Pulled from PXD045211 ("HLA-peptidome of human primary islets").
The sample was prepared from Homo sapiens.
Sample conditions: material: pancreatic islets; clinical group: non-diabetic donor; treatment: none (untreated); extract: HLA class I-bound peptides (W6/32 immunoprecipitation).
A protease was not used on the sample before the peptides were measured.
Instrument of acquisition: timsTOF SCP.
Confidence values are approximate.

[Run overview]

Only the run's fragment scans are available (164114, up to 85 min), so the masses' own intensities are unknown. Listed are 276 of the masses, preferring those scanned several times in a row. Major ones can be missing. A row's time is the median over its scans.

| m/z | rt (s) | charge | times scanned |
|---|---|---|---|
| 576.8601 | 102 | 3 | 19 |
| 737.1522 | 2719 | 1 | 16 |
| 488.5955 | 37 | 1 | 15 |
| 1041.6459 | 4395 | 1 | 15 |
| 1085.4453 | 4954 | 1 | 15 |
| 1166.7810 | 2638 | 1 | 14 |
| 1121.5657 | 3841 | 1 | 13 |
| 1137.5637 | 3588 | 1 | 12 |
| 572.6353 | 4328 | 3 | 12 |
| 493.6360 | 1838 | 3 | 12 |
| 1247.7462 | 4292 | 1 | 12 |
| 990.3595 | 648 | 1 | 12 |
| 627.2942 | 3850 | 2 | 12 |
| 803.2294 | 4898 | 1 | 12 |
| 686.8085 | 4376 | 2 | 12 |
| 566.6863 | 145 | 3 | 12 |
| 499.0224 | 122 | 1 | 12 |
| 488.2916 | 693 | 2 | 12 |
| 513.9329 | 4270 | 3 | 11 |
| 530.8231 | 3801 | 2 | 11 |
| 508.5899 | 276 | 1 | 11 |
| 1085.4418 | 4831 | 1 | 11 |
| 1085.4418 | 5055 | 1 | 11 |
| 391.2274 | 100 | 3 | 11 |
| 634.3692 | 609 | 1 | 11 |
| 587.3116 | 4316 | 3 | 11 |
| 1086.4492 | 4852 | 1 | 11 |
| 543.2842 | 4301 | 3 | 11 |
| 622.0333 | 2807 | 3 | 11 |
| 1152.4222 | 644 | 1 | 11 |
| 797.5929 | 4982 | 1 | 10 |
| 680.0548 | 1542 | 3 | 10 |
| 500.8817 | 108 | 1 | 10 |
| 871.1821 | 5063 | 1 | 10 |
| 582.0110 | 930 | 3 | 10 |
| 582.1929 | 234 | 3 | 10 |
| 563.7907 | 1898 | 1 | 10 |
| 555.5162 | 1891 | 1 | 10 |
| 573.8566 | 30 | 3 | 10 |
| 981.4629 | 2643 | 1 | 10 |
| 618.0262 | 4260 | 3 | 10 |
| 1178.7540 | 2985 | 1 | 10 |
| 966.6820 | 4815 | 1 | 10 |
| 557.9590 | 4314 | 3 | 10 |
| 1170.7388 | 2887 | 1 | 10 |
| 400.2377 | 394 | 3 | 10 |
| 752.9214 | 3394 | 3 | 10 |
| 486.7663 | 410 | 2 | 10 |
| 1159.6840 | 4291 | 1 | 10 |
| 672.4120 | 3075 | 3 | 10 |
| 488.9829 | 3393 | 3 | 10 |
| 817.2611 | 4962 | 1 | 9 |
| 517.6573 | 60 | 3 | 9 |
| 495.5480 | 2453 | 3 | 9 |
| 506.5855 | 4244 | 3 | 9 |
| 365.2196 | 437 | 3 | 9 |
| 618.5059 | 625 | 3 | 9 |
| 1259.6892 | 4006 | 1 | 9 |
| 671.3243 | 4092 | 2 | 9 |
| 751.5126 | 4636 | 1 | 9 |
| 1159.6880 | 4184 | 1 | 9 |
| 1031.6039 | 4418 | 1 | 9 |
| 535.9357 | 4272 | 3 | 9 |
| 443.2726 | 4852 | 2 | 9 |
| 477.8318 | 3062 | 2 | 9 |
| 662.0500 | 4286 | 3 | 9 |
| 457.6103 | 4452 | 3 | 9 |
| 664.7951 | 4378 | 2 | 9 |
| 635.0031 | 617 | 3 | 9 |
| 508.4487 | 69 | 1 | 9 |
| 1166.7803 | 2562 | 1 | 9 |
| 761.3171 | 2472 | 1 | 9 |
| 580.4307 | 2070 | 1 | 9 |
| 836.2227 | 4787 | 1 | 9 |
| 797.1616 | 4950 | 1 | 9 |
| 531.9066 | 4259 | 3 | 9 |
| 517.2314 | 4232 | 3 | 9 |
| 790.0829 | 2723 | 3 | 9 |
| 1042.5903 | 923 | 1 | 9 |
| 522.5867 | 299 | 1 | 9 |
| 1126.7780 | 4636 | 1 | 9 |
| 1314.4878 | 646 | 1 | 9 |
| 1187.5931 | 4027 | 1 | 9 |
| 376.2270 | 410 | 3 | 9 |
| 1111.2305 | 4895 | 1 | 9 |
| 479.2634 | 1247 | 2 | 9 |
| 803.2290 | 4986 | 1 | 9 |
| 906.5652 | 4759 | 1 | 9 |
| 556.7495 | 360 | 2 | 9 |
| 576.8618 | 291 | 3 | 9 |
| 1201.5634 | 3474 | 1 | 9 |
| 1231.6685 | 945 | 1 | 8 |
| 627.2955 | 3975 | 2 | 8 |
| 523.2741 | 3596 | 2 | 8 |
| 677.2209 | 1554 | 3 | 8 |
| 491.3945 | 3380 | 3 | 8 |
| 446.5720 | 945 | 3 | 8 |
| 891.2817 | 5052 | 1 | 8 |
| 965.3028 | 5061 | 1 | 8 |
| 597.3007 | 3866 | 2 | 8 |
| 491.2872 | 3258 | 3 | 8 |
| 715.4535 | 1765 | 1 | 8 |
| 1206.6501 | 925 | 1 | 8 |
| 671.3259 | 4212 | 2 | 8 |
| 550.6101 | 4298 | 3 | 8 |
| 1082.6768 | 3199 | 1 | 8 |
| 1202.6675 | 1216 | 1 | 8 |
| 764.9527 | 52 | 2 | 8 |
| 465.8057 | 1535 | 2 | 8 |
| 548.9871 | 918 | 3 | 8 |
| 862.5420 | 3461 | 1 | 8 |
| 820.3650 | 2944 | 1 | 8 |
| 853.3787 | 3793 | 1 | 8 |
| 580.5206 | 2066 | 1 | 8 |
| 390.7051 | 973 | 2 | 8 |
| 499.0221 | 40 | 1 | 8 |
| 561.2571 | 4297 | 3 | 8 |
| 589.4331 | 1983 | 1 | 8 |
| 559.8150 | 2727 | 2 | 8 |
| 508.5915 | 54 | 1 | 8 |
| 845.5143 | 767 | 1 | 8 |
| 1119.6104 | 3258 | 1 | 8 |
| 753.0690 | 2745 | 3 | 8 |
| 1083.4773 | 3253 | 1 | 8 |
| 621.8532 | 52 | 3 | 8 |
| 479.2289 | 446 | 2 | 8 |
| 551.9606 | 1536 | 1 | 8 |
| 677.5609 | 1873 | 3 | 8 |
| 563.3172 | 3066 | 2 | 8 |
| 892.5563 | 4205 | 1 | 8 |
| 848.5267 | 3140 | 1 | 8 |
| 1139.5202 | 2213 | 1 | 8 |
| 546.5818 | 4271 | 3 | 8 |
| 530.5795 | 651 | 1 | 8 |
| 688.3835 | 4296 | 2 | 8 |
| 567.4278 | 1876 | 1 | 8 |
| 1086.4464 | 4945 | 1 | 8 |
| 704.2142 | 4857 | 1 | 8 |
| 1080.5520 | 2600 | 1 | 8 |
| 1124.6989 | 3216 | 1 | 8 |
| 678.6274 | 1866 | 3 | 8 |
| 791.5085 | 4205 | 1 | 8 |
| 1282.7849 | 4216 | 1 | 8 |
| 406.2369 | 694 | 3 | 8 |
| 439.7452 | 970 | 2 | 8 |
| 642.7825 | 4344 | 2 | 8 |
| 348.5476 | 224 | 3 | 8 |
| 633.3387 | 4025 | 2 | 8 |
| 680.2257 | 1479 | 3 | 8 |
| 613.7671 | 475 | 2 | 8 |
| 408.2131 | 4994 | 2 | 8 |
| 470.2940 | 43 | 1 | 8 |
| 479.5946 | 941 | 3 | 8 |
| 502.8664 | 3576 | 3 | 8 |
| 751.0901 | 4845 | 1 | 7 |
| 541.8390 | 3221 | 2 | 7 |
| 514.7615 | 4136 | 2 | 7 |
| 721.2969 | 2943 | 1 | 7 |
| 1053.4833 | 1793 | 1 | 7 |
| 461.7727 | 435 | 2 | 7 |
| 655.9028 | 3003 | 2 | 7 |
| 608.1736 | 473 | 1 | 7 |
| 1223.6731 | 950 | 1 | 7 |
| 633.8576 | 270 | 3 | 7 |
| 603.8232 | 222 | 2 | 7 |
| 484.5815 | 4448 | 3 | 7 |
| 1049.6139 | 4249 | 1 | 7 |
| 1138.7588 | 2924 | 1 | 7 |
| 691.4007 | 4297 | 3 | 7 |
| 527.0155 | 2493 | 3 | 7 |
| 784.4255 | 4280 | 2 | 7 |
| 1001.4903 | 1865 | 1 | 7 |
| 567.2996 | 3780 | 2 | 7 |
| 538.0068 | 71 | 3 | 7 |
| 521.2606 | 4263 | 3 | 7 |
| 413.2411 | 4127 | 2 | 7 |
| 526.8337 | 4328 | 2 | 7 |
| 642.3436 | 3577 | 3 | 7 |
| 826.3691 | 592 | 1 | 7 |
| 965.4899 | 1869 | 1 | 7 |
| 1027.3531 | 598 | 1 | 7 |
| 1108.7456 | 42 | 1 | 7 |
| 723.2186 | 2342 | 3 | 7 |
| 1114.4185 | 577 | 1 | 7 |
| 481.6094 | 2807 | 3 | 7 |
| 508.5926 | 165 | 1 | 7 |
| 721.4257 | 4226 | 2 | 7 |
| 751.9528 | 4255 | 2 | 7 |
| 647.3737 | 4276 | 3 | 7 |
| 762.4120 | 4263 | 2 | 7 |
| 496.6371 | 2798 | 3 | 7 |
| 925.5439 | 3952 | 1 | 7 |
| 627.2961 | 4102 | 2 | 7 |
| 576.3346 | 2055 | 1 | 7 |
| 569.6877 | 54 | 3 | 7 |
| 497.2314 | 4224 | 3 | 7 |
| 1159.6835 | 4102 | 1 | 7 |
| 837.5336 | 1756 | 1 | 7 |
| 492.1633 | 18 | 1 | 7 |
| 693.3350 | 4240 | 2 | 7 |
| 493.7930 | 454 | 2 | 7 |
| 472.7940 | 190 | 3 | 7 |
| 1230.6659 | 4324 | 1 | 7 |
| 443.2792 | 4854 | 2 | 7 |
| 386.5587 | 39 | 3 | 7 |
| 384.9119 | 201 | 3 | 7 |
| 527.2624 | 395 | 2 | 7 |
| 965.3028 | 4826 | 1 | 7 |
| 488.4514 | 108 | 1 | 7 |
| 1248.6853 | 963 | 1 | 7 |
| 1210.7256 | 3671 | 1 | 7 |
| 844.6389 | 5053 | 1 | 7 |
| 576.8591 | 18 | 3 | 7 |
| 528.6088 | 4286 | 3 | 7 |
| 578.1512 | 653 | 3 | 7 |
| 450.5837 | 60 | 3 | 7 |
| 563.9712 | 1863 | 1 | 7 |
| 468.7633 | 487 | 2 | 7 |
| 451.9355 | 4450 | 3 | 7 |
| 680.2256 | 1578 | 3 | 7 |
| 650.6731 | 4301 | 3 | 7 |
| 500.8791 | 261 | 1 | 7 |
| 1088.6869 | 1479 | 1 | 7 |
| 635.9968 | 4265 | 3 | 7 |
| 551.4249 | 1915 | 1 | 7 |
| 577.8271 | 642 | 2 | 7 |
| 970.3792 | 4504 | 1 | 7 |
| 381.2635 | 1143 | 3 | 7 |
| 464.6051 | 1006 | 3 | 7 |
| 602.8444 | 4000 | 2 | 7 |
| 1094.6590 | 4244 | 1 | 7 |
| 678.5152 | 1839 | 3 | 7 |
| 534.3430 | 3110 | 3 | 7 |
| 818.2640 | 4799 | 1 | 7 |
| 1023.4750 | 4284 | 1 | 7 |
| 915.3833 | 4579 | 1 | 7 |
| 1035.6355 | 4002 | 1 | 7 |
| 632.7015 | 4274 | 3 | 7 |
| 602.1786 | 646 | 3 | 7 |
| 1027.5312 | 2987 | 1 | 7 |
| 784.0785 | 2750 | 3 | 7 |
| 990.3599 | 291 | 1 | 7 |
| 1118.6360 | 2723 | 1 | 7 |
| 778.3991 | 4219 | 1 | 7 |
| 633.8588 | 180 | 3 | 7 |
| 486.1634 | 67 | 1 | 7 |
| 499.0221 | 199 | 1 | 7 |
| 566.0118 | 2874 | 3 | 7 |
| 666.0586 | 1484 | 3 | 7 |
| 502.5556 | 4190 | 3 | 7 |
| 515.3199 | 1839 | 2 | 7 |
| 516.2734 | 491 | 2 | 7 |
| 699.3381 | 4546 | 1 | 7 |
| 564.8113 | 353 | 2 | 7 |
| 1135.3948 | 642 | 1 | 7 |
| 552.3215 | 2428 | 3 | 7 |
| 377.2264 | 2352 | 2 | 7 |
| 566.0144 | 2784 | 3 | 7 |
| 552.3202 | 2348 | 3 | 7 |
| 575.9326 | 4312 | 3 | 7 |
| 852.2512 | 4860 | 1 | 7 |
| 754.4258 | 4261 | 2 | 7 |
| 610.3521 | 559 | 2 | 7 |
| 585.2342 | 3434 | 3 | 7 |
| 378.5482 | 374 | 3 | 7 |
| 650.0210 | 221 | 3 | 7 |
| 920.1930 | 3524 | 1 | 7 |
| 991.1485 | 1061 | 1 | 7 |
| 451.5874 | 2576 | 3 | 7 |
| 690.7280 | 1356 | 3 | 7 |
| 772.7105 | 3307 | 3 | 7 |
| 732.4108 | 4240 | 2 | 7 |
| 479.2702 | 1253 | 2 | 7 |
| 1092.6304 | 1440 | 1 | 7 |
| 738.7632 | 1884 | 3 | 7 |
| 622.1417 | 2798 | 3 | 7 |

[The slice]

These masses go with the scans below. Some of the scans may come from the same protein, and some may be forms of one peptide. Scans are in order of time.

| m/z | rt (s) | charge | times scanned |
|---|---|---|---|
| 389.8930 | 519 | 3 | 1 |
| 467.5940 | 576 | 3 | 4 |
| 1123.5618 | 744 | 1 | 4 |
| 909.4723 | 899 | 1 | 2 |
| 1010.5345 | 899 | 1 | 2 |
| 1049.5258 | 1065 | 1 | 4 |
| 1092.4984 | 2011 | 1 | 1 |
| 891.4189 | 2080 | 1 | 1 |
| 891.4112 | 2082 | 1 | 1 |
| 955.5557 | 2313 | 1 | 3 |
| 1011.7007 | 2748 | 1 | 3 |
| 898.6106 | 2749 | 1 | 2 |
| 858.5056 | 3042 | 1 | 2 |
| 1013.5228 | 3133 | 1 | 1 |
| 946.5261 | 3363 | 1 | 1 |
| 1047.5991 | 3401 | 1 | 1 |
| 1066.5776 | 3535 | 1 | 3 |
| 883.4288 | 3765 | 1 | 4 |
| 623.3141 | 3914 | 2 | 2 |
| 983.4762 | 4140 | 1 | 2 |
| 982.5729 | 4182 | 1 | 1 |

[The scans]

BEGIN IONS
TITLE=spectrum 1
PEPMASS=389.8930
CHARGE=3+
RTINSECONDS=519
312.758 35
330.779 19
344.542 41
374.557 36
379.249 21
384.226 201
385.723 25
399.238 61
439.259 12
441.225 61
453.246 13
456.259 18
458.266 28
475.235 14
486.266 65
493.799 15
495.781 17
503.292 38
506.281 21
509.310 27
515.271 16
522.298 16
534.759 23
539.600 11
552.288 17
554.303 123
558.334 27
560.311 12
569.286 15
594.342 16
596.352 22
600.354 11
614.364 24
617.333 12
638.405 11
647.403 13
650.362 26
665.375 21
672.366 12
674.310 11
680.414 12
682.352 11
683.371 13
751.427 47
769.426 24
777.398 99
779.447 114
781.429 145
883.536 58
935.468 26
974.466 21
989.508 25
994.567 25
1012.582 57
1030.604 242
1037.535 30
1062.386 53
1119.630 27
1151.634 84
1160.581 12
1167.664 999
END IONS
Call: RLESKIREH 99%
From: Keratin, type I cytoskeletal 18 (KRT18, P05783) (or a close relative)
Labelled peaks: parent-NH3+++ = 384.23, b3 = 399.24, y3 = 441.23, a4 = 458.27, b4 = 486.27, y8++ = 506.28, y4 = 554.30, b5-H2O = 596.35, b5 = 614.36, y5-NH3 = 665.38, y6-H2O = 751.43, y6 = 769.43, b7 = 883.54, b8-H2O = 994.57, b8 = 1012.58, parent = 1167.66

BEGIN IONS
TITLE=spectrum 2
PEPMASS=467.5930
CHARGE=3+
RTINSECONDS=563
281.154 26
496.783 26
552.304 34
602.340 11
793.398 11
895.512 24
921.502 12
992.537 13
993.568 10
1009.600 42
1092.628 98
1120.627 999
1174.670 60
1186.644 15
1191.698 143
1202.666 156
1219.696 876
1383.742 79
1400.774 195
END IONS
Call: KAKGQPREPQVY 90%
From: Immunoglobulin gamma-1 heavy chain (P0DOX5) (or a close relative)
Labelled peaks: y2 = 281.15, b9++ = 496.78, b10-NH3++ = 552.30, b8 = 895.51, b9 = 992.54, a10 = 1092.63, b10 = 1120.63, a11 = 1191.70, b11-NH3 = 1202.67, b11 = 1219.70, parent = 1400.77

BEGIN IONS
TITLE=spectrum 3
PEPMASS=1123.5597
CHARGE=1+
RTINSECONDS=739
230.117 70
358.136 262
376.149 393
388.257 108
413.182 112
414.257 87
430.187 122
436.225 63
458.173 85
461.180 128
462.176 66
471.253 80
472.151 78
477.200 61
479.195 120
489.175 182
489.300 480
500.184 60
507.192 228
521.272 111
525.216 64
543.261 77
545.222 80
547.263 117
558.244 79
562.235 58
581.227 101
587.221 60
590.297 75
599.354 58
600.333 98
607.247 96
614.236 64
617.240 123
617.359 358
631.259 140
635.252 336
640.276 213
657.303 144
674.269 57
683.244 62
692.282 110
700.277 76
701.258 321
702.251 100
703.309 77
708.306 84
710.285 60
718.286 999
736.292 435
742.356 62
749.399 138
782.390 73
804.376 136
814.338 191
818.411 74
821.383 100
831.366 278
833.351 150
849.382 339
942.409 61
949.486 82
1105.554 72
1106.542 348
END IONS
Call: SSNSMQTIQK 99%
From: Keratin, type I cytoskeletal 18 (KRT18, P05783) (or a close relative)
Labelled peaks: int(QT) = 230.12, b4 = 376.15, y3 = 388.26, int(NSMQ) = 461.18, int(NSMQ) isotope = 462.18, int(QTIQ) = 471.25, a5 = 479.20, b5-H2O = 489.18, y4 = 489.30, b5 = 507.19, y5-H2O = 599.35, y5-NH3 = 600.33, a6 = 607.25, b6-H2O = 617.24, y5 = 617.36, b6 = 635.25, a7 = 708.31, b7-H2O = 718.29, b7 = 736.29, y7-NH3 = 818.41, a8 = 821.38, b8-H2O = 831.37, b8 = 849.38, y8 = 949.49, parent-H2O = 1105.55, parent-NH3 = 1106.54

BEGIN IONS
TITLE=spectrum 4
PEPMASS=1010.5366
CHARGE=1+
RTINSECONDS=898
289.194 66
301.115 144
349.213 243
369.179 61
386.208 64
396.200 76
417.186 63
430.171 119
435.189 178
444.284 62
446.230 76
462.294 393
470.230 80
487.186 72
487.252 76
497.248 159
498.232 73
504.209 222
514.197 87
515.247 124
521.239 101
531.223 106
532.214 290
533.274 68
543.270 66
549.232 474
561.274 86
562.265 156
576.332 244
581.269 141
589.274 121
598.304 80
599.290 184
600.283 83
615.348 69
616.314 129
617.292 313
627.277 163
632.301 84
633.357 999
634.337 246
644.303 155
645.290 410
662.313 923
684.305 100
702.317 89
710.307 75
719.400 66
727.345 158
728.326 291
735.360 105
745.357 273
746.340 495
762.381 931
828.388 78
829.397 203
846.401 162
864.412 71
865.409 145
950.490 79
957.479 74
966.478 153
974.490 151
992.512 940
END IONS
Call: TFEGNLTTK 99%
From: Pre-mRNA-processing-splicing factor 8 (PRPF8, Q6P2Q9)
Labelled peaks: int(EGN) = 301.12, y3 = 349.21, int(GNLT) = 386.21, b4 = 435.19, y4-H2O = 444.28, y4 = 462.29, a5 = 521.24, b5-H2O = 531.22, b5 = 549.23, y5 = 576.33, y6-H2O = 615.35, y6 = 633.36, b6-H2O = 644.30, b6-NH3 = 645.29, b6 = 662.31, b7-H2O = 745.36, b7-NH3 = 746.34, b8-H2O = 846.40, b8 = 864.41, parent-H2O = 992.51

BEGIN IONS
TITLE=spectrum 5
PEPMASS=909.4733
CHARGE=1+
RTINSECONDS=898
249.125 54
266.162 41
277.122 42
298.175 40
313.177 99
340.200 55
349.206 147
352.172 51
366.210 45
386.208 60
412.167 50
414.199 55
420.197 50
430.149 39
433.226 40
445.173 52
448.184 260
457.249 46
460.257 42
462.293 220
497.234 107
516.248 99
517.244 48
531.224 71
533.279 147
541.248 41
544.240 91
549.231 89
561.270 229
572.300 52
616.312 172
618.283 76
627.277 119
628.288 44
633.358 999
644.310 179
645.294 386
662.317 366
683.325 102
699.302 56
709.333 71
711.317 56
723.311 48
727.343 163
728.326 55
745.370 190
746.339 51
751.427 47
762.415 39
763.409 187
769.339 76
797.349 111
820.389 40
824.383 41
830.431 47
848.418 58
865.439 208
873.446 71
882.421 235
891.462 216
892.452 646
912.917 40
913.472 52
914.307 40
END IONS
Relative to scan 4, this peptide measures about 101.06 Da lighter. The peaks in common include scan 4's y3, y4 and y6.
Call: FEGNLTTK 99%
From: Pre-mRNA-processing-splicing factor 8 (PRPF8, Q6P2Q9)
Labelled peaks: a2 = 249.13, b2 = 277.12, y3 = 349.21, int(GNLT) = 386.21, int(EGNL) = 414.20, b4 = 448.18, y4 = 462.29, a5 = 533.28, b5-NH3 = 544.24, b5 = 561.27, y6 = 633.36, b6-H2O = 644.31, b6-NH3 = 645.29, b6 = 662.32, b7-NH3 = 746.34, parent-H2O = 891.46, parent-NH3 = 892.45

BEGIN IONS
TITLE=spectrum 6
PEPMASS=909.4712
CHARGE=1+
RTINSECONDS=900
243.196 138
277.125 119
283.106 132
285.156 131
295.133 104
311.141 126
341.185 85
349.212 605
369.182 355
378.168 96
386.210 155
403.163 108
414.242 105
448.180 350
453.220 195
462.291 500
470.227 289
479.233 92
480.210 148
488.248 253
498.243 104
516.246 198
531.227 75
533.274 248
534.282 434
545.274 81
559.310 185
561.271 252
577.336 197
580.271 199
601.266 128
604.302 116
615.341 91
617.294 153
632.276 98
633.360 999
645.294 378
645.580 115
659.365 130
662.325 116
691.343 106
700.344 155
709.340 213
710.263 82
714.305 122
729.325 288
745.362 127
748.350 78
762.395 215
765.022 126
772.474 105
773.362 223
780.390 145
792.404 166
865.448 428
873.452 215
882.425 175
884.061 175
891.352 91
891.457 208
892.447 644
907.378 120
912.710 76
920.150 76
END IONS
Same precursor as scan 5 and at about the same time. Shared peaks include scan 5's b2, b4, b5, b6, y3, y4 and y6.
Call: FEGNLTTK 99%
From: Pre-mRNA-processing-splicing factor 8 (PRPF8, Q6P2Q9)
Labelled peaks: b2 = 277.13, int(GNL) = 285.16, y3 = 349.21, int(GNLT) = 386.21, b4 = 448.18, y4 = 462.29, a5 = 533.27, y5-NH3 = 559.31, b5 = 561.27, y6-H2O = 615.34, y6 = 633.36, b6-NH3 = 645.29, b6 = 662.33, b7-H2O = 745.36, y7 = 762.40, parent-H2O = 891.46, parent-NH3 = 892.45

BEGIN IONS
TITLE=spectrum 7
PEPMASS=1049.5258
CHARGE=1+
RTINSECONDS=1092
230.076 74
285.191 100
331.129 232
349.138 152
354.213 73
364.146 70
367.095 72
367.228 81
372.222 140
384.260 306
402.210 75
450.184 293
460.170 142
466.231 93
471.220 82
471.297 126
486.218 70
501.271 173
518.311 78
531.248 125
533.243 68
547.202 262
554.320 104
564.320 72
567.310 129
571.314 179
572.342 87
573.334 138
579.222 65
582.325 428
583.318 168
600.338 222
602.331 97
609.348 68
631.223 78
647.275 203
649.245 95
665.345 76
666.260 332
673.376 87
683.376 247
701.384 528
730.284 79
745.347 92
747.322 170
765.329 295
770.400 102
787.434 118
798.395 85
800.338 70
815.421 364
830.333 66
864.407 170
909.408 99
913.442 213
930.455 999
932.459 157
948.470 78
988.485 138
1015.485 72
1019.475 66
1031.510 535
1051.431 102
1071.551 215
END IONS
Call: GKVVSETNDT 99%
From: Keratin, type I cytoskeletal 18 (KRT18, P05783) (or a close relative)
Labelled peaks: int(ND) = 230.08, b3 = 285.19, y3-H2O = 331.13, y3 = 349.14, b4 = 384.26, y4 = 450.18, int(ETND) = 460.17, b5 = 471.30, a6 = 572.34, y5 = 579.22, b6-H2O = 582.33, b6-NH3 = 583.32, b6 = 600.34, y6-NH3 = 649.25, y6 = 666.26, b7-H2O = 683.38, b7 = 701.38, y7-H2O = 747.32, y7 = 765.33, a8 = 787.43, b8-NH3 = 798.40, b8 = 815.42, y8 = 864.41, b9-NH3 = 913.44, b9 = 930.46, parent-H2O = 1031.51

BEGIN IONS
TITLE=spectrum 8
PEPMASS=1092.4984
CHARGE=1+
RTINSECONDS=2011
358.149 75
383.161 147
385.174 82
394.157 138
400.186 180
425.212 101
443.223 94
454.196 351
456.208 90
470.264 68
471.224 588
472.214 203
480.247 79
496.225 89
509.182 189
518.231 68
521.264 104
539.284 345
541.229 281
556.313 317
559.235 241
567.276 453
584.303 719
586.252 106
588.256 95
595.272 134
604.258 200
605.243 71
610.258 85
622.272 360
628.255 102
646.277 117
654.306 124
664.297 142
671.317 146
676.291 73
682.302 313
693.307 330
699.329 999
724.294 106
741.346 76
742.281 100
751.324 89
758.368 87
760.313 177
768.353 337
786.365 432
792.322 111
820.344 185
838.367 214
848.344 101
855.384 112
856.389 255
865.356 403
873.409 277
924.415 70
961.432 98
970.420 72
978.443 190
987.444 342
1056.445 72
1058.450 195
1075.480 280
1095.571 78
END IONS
Call: NLGDALDSSNS 99%
From: Keratin, type I cytoskeletal 18 (KRT18, P05783) (or a close relative)
Labelled peaks: y4 = 394.16, b4 = 400.19, a5 = 443.22, b5-NH3 = 454.20, b5 = 471.22, y5 = 509.18, a6 = 556.31, b6-NH3 = 567.28, b6 = 584.30, y6-H2O = 604.26, y6-NH3 = 605.24, y6 = 622.27, y7-NH3 = 676.29, b7-NH3 = 682.30, y7 = 693.31, b7 = 699.33, a8 = 758.37, b8-H2O = 768.35, b8 = 786.37, y9-NH3 = 848.34, b9-H2O = 855.38, b9-NH3 = 856.39, y9 = 865.36, b9 = 873.41, y10-NH3 = 961.43, b10-NH3 = 970.42, y10 = 978.44, b10 = 987.44, parent-NH3 = 1075.48

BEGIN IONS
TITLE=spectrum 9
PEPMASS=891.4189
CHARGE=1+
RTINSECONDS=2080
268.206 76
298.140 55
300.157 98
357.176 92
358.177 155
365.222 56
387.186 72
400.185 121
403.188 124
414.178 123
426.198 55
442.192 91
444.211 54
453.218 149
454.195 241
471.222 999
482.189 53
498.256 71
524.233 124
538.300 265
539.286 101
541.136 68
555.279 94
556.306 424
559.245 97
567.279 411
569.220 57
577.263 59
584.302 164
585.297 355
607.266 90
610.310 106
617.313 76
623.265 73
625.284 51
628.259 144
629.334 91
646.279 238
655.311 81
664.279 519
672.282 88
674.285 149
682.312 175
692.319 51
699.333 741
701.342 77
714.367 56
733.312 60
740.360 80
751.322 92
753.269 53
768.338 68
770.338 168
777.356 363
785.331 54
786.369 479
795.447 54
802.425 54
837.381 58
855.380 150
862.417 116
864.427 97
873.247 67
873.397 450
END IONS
Relative to scan 8, this peptide measures about 201.08 Da lighter. Shared peaks include scan 8's b4, b5, b6, b7 and b8. Shifted by that mass: that scan's y9 to 664.28 (y7 here), y10 to 777.36 (y8 here).
Call: NLGDALDSS 99%
From: Keratin, type I cytoskeletal 18 (KRT18, P05783) (or a close relative)
Labelled peaks: int(DAL) = 300.16, int(LGDA) = 357.18, int(ALDS) = 387.19, b4 = 400.19, y4-H2O = 403.19, b5-H2O = 453.22, b5-NH3 = 454.20, b5 = 471.22, a6 = 556.31, b6-NH3 = 567.28, b6 = 584.30, y6 = 607.27, y7-H2O = 646.28, y7 = 664.28, b7-NH3 = 682.31, b7 = 699.33, b8-H2O = 768.34, y8 = 777.36, b8 = 786.37, parent-H2O = 873.40

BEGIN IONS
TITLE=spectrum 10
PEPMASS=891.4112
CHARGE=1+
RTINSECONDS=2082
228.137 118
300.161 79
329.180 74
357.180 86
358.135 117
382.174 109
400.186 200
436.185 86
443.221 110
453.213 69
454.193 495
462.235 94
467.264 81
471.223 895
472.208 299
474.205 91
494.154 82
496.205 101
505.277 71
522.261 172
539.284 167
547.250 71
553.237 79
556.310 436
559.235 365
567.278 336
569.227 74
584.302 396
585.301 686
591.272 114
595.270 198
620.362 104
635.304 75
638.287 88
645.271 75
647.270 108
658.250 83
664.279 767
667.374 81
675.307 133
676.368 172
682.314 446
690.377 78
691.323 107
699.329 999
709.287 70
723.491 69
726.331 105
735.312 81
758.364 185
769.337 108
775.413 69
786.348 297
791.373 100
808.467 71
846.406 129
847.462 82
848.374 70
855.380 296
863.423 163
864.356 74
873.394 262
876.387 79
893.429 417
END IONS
Same precursor as scan 9 and at about the same time. Recurring here: that scan's b4, b5, b6, b7 and y7.
Call: NLGDALDSS 99%
From: Keratin, type I cytoskeletal 18 (KRT18, P05783) (or a close relative)
Labelled peaks: b2 = 228.14, int(DAL) = 300.16, int(LGDA) = 357.18, b4-H2O = 382.17, b4 = 400.19, a5 = 443.22, b5-H2O = 453.21, b5-NH3 = 454.19, b5 = 471.22, y5-H2O = 474.21, a6 = 556.31, b6-NH3 = 567.28, b6 = 584.30, y7 = 664.28, b7-NH3 = 682.31, b7 = 699.33, a8 = 758.36, b8-NH3 = 769.34, b8 = 786.35, parent-H2O = 873.39

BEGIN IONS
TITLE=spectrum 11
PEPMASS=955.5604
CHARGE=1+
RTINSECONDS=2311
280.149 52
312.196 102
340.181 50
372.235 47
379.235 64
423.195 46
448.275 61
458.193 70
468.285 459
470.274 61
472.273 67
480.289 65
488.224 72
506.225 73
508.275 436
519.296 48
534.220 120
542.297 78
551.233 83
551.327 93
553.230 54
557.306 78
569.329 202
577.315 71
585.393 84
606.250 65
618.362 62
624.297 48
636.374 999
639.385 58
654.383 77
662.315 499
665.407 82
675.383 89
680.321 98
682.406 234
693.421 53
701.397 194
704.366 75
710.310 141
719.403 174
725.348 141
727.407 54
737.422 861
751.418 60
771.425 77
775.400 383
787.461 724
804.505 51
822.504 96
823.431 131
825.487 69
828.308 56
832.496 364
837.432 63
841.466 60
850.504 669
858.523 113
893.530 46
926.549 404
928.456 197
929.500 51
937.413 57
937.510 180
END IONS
Call: PAPIEKTIS 99%
From: Immunoglobulin gamma-1 heavy chain (P0DOX5) (or a close relative)
Labelled peaks: b4 = 379.24, y4 = 448.28, int(PIEK) = 468.29, int(IEKT) = 472.27, a5 = 480.29, b5 = 508.28, int(PIEKT) = 569.33, y5 = 577.32, b6-H2O = 618.36, b6 = 636.37, int(PIEKTI) = 682.41, b7-H2O = 719.40, b7 = 737.42, y7 = 787.46, a8 = 822.50, b8-H2O = 832.50, y8-NH3 = 841.47, b8 = 850.50

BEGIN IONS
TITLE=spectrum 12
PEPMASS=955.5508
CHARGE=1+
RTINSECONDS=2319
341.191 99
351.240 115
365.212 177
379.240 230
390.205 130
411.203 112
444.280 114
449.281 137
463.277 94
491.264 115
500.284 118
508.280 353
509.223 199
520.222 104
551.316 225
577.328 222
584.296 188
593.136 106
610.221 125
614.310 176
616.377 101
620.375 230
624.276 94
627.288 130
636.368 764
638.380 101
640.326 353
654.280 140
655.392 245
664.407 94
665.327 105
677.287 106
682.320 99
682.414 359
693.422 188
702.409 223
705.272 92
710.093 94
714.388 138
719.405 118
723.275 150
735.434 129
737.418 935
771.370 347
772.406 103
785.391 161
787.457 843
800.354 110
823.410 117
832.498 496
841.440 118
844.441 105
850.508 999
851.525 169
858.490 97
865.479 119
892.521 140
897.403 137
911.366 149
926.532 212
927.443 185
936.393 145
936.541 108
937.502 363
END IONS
The same precursor as scan 11 and at about the same time. The peaks in common include scan 11's b4, b5, b6, b7, b8, y5 and y7.
Call: PAPIEKTIS 99%
From: Immunoglobulin gamma-1 heavy chain (P0DOX5) (or a close relative)
Labelled peaks: a4 = 351.24, b4 = 379.24, b5 = 508.28, y5 = 577.33, b6 = 636.37, int(PIEKTI) = 682.41, b7-H2O = 719.41, b7 = 737.42, y7 = 787.46, b8-H2O = 832.50, y8-NH3 = 841.44, b8 = 850.51, b8 isotope = 851.53, y8 = 858.49

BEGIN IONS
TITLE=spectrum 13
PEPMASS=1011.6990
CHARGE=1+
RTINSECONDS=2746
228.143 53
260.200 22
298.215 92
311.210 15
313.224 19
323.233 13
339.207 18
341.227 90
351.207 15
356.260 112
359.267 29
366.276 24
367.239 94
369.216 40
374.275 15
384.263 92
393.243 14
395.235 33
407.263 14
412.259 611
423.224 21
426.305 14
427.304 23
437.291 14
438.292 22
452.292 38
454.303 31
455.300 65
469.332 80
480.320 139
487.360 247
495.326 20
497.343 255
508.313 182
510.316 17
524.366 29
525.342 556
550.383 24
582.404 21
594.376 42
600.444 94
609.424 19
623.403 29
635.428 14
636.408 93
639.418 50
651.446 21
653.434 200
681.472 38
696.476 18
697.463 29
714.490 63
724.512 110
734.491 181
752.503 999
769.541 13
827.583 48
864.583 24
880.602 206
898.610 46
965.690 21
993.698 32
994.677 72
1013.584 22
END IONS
Call: ALLNIKVKL 99%
From: Keratin, type I cytoskeletal 18 (KRT18, P05783) (or a close relative)
Labelled peaks: y2 = 260.20, b3 = 298.22, y3 = 359.27, a4 = 384.26, b4-NH3 = 395.24, b4 = 412.26, int(LLNI) = 454.30, int(NIKV) = 455.30, y4 = 487.36, a5 = 497.34, b5-NH3 = 508.31, b5 = 525.34, y5 = 600.44, b6-H2O = 635.43, b6-NH3 = 636.41, b6 = 653.43, y6-NH3 = 697.46, y6 = 714.49, a7 = 724.51, b7-H2O = 734.49, b7 = 752.50, y7 = 827.58, b8 = 880.60, parent-H2O = 993.70, parent-NH3 = 994.68

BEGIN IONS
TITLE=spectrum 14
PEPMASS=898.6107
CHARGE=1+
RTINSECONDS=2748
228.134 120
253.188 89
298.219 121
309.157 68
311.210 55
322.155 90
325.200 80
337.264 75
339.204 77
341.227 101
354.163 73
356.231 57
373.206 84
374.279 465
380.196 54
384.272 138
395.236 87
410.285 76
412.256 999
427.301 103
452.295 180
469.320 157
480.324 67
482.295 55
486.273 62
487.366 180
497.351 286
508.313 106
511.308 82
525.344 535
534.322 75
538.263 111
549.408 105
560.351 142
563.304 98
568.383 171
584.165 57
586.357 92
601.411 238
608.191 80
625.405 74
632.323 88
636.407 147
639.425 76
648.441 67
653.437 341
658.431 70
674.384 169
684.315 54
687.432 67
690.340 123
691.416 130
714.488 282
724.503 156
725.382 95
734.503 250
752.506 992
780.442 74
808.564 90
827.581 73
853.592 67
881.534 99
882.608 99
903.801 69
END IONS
Compared with scan 13, this peptide measures about 113.09 Da lighter. The peaks in common include scan 13's b3, b4, b5, b6 and b7. Moved by the same mass: scan 13's y4 to 374.28 (y3 here), y5 to 487.37 (y4 here), y6 to 601.41 (y5 here), y7 to 714.49 (y6 here).
Call: ALLNIKVK 99%
From: Keratin, type I cytoskeletal 18 (KRT18, P05783) (or a close relative)
Labelled peaks: int(LN) = 228.13, b3 = 298.22, int(LLN) = 341.23, int(NIK) = 356.23, y3 = 374.28, b4-NH3 = 395.24, b4 = 412.26, int(LNIK) = 469.32, y4 = 487.37, a5 = 497.35, b5-NH3 = 508.31, b5 = 525.34, y5 = 601.41, b6-NH3 = 636.41, b6 = 653.44, y6 = 714.49, b7-H2O = 734.50, b7 = 752.51, y7 = 827.58

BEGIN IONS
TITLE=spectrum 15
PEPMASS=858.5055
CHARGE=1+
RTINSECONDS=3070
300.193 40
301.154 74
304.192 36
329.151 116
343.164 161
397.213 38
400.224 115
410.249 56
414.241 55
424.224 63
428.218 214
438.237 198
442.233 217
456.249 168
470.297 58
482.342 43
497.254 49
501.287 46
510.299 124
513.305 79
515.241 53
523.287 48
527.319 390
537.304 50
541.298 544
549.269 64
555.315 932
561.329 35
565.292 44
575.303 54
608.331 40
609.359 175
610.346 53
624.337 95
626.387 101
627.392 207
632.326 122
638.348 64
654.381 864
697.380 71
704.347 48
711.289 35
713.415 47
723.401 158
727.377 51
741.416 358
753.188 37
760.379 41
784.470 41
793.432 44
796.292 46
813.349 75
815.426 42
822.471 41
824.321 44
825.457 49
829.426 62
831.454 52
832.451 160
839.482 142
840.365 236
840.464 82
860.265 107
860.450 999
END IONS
Call: LLGGDVVSV 99%
From: TSC22 domain family protein 3 (TSC22D3, Q99576)
Labelled peaks: y3 = 304.19, int(GGDV) = 329.15, int(LGGD) = 343.16, b5-H2O = 438.24, b5 = 456.25, a6 = 527.32, b6-H2O = 537.30, b6 = 555.32, y6 = 575.30, a7 = 626.39, y7 = 632.33, b7 = 654.38, a8 = 713.42, b8-H2O = 723.40, b8 = 741.42

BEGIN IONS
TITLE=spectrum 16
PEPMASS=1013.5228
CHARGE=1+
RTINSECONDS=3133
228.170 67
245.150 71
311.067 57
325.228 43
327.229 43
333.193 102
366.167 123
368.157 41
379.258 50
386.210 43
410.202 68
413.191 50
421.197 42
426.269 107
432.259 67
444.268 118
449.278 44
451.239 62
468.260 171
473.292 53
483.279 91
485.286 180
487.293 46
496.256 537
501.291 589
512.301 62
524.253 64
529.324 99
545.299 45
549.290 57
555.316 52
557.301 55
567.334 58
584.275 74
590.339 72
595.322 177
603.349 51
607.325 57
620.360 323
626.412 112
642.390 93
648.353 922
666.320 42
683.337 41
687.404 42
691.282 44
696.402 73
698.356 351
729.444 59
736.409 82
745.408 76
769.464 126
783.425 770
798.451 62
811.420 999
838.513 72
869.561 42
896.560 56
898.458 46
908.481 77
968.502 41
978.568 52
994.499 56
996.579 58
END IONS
Call: CLVKGFYPS 95%
From: Immunoglobulin gamma-1 heavy chain (P0DOX5) (or a close relative)
Labelled peaks: int(KGF) = 333.19, y3 = 366.17, int(GFY) = 368.16, int(VKGF) = 432.26, b4 = 444.27, a5 = 473.29, b5-H2O = 483.28, int(KGFY) = 496.26, b5 = 501.29, a6 = 620.36, b6 = 648.35, y6 = 698.36, a7 = 783.43, b7 = 811.42, b8 = 908.48

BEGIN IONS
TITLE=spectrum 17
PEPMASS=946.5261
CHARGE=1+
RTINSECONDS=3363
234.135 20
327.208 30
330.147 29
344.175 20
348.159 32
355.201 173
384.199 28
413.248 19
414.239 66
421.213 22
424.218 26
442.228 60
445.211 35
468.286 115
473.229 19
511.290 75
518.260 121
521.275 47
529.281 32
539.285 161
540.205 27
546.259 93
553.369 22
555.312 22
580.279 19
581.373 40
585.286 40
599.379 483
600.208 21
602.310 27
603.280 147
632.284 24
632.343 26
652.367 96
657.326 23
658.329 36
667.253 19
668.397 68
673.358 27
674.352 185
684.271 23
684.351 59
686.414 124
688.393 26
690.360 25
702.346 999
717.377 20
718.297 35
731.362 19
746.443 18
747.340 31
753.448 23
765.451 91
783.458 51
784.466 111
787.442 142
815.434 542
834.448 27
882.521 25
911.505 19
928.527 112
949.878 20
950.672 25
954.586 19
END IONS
Call: YPSPTGVLI 99%
From: Pre-mRNA-processing-splicing factor 8 (PRPF8, Q6P2Q9)
Labelled peaks: b3 = 348.16, int(PTGV) = 355.20, b4 = 445.21, int(PTGVL) = 468.29, a5 = 518.26, int(PSPTGV) = 539.29, b5 = 546.26, y6-H2O = 581.37, y6 = 599.38, b6 = 603.28, y7-H2O = 668.40, a7 = 674.35, y7 = 686.41, b7 = 702.35, y8-H2O = 765.45, y8 = 783.46, a8 = 787.44, b8 = 815.43, parent-H2O = 928.53

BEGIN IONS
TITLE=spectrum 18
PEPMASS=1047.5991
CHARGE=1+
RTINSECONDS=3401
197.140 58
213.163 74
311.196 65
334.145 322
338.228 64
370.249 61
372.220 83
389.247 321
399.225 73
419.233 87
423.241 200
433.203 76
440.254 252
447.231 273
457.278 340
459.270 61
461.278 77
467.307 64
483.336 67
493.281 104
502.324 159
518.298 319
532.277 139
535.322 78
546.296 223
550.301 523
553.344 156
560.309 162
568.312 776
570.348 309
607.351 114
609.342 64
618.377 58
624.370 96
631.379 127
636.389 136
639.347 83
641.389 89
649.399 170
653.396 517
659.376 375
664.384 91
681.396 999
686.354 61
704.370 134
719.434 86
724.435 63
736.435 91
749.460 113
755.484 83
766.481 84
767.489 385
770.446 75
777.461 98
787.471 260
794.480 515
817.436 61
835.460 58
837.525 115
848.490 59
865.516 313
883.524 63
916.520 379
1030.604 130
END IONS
Call: VLGEFLKEI 90%
From: Protein VAC14 homolog (VAC14, Q08AM6)
Labelled peaks: b2 = 213.16, int(GEF) = 334.15, y3 = 389.25, b4 = 399.23, int(LGEF) = 447.23, y4 = 502.32, a5 = 518.30, b5 = 546.30, y5-H2O = 631.38, b6-H2O = 641.39, y5 = 649.40, b6 = 659.38, b7-NH3 = 770.45, b7 = 787.47, y7-H2O = 817.44, y7 = 835.46, b8 = 916.52, parent-NH3 = 1030.60

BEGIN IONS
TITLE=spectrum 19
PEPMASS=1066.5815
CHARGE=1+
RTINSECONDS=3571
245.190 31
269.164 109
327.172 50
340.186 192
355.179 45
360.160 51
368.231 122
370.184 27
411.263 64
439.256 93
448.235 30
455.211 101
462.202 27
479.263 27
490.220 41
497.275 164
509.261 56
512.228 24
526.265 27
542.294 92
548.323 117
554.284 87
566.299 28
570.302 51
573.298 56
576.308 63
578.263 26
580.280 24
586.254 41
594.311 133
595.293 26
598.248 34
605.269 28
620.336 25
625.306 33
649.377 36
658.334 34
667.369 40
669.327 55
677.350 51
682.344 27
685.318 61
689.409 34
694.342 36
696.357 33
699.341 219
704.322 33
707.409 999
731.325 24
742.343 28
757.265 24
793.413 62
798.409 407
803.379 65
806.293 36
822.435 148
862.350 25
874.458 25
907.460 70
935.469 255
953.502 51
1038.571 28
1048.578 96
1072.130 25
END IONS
Call: MLDPLEVHL 99%
From: Pre-mRNA-processing-splicing factor 8 (PRPF8, Q6P2Q9)
Labelled peaks: y2 = 269.16, int(PLE) = 340.19, b3 = 360.16, y3 = 368.23, int(LDPL) = 439.26, int(DPLE) = 455.21, y4-H2O = 479.26, y4 = 497.28, b5 = 570.30, int(PLEVH) = 576.31, y6-H2O = 689.41, b6 = 699.34, y6 = 707.41, b7 = 798.41, y7 = 822.44, b8 = 935.47

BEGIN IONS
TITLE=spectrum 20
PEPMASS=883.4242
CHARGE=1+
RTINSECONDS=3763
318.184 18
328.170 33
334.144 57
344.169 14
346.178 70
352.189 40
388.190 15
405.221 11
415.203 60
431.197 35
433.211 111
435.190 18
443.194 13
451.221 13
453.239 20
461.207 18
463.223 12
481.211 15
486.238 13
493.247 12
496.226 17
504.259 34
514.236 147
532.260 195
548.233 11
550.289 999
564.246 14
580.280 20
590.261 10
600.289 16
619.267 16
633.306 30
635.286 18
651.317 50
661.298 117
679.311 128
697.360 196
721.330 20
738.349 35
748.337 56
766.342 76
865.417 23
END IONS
Call: DAFPTFSV 99%
From: Mucin-6 (MUC6, Q6W4X9)
Labelled peaks: int(FPT-H2O) = 328.17, b3 = 334.14, int(FPT) = 346.18, y3 = 352.19, b4 = 431.20, int(PTFS) = 433.21, y4 = 453.24, int(FPTF) = 493.25, b5-H2O = 514.24, y5 = 550.29, a6 = 651.32, b6-H2O = 661.30, b6 = 679.31, y6 = 697.36, a7 = 738.35, b7-H2O = 748.34, b7 = 766.34, parent-H2O = 865.42

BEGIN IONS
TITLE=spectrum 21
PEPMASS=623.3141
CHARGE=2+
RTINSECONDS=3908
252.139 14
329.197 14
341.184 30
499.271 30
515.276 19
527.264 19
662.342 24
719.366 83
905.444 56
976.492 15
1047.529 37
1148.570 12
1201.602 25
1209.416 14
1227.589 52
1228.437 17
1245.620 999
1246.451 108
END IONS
Call: PTAAWGFWPRG 99%
From: Transmembrane protein 19 (TMEM19, Q96HH6)
Labelled peaks: b3-H2O = 252.14, y3 = 329.20, b4 = 341.18, a5 = 499.27, y4 = 515.28, b5 = 527.26, y5 = 662.34, y6 = 719.37, y7 = 905.44, y8 = 976.49, y9 = 1047.53, y10 = 1148.57, parent = 1245.62

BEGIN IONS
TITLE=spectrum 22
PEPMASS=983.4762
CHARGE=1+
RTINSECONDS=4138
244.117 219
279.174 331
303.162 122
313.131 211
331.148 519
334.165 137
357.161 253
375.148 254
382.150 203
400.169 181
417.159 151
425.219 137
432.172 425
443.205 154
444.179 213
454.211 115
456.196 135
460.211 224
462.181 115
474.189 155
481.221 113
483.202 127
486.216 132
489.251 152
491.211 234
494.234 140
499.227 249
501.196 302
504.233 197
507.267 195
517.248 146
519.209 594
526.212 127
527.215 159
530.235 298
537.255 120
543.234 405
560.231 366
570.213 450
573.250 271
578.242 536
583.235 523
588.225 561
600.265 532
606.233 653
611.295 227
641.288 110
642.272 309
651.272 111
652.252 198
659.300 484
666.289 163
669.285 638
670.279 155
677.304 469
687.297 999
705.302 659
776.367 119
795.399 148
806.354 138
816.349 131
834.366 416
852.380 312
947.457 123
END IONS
Call: GMWGSSVFL 99%
From: DENN domain-containing protein 4C (DENND4C, Q5VZ89)
Labelled peaks: y2 = 279.17, b3 = 375.15, b4 = 432.17, int(MWGS) = 462.18, a5 = 491.21, b5-H2O = 501.20, b5 = 519.21, a6 = 578.24, b6-H2O = 588.23, b6 = 606.23, a7 = 677.30, b7-H2O = 687.30, b7 = 705.30, y7 = 795.40, b8-H2O = 834.37, b8 = 852.38

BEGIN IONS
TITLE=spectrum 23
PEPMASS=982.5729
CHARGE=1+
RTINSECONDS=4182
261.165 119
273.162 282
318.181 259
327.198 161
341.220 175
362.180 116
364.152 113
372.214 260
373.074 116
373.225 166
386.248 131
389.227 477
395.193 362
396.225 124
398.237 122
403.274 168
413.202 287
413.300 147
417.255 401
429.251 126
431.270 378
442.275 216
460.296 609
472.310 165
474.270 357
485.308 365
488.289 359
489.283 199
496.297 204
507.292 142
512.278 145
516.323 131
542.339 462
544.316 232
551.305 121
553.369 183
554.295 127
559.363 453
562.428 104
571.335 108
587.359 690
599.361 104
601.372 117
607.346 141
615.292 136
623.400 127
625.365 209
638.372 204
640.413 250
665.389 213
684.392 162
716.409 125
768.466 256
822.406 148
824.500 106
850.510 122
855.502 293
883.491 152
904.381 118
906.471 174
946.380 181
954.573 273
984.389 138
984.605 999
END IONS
Call: VAFLGVITY 90%
From: Platelet-activating factor receptor (PTAFR, P25105)
Labelled peaks: b3 = 318.18, y3 = 396.23, a4 = 403.27, b4 = 431.27, a5 = 460.30, b5 = 488.29, a6 = 559.36, b6 = 587.36, y6 = 665.39, y8 = 883.49

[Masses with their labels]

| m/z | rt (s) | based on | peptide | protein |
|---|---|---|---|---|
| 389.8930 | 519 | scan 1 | RLESKIREH | KRT18 (or a close relative) |
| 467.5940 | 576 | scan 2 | KAKGQPREPQVY | Immunoglobulin gamma-1 heavy chain (P0DOX5) (or a close relative) |
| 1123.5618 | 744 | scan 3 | SSNSMQTIQK | KRT18 (or a close relative) |
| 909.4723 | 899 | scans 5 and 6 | FEGNLTTK | PRPF8 |
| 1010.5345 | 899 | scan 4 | TFEGNLTTK | PRPF8 |
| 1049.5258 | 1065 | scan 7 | GKVVSETNDT | KRT18 (or a close relative) |
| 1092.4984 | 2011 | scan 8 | NLGDALDSSNS | KRT18 (or a close relative) |
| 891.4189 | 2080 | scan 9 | NLGDALDSS | KRT18 (or a close relative) |
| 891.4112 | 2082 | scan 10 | NLGDALDSS | KRT18 (or a close relative) |
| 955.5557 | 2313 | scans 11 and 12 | PAPIEKTIS | Immunoglobulin gamma-1 heavy chain (P0DOX5) (or a close relative) |
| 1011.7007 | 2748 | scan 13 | ALLNIKVKL | KRT18 (or a close relative) |
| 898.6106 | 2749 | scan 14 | ALLNIKVK | KRT18 (or a close relative) |
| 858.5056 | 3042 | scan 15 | LLGGDVVSV | TSC22D3 |
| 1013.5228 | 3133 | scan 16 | CLVKGFYPS | Immunoglobulin gamma-1 heavy chain (P0DOX5) (or a close relative) |
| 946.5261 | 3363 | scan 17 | YPSPTGVLI | PRPF8 |
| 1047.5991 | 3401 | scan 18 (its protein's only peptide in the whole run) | VLGEFLKEI | VAC14 (rests on one peptide) |
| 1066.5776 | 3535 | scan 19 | MLDPLEVHL | PRPF8 |
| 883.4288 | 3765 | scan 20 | DAFPTFSV | MUC6 |
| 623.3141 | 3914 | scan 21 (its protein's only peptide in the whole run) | PTAAWGFWPRG | TMEM19 (rests on one peptide) |
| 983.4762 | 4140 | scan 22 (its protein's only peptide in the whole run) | GMWGSSVFL | DENND4C (rests on one peptide) |
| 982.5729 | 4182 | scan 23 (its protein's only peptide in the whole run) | VAFLGVITY | PTAFR (rests on one peptide) |

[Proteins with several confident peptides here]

- Scans 1, 3, 7, 8, 9, 10, 13 and 14: 7 peptides of Keratin, type I cytoskeletal 18 (KRT18, P05783). These scans cover residues 107-115, 365-373, 391-407 and 416-425 of its 430 residues.
- Scans 2, 11, 12 and 16: 3 peptides of Immunoglobulin gamma-1 heavy chain (P0DOX5). These scans cover residues 331-351 and 369-377 of its 449 residues. Each could also come from a close relative.
- Scans 4, 5, 6, 17 and 19: 4 peptides of Pre-mRNA-processing-splicing factor 8 (PRPF8, Q6P2Q9). These scans cover residues 1695-1703, 1793-1801 and 1868-1876 of its 2335 residues.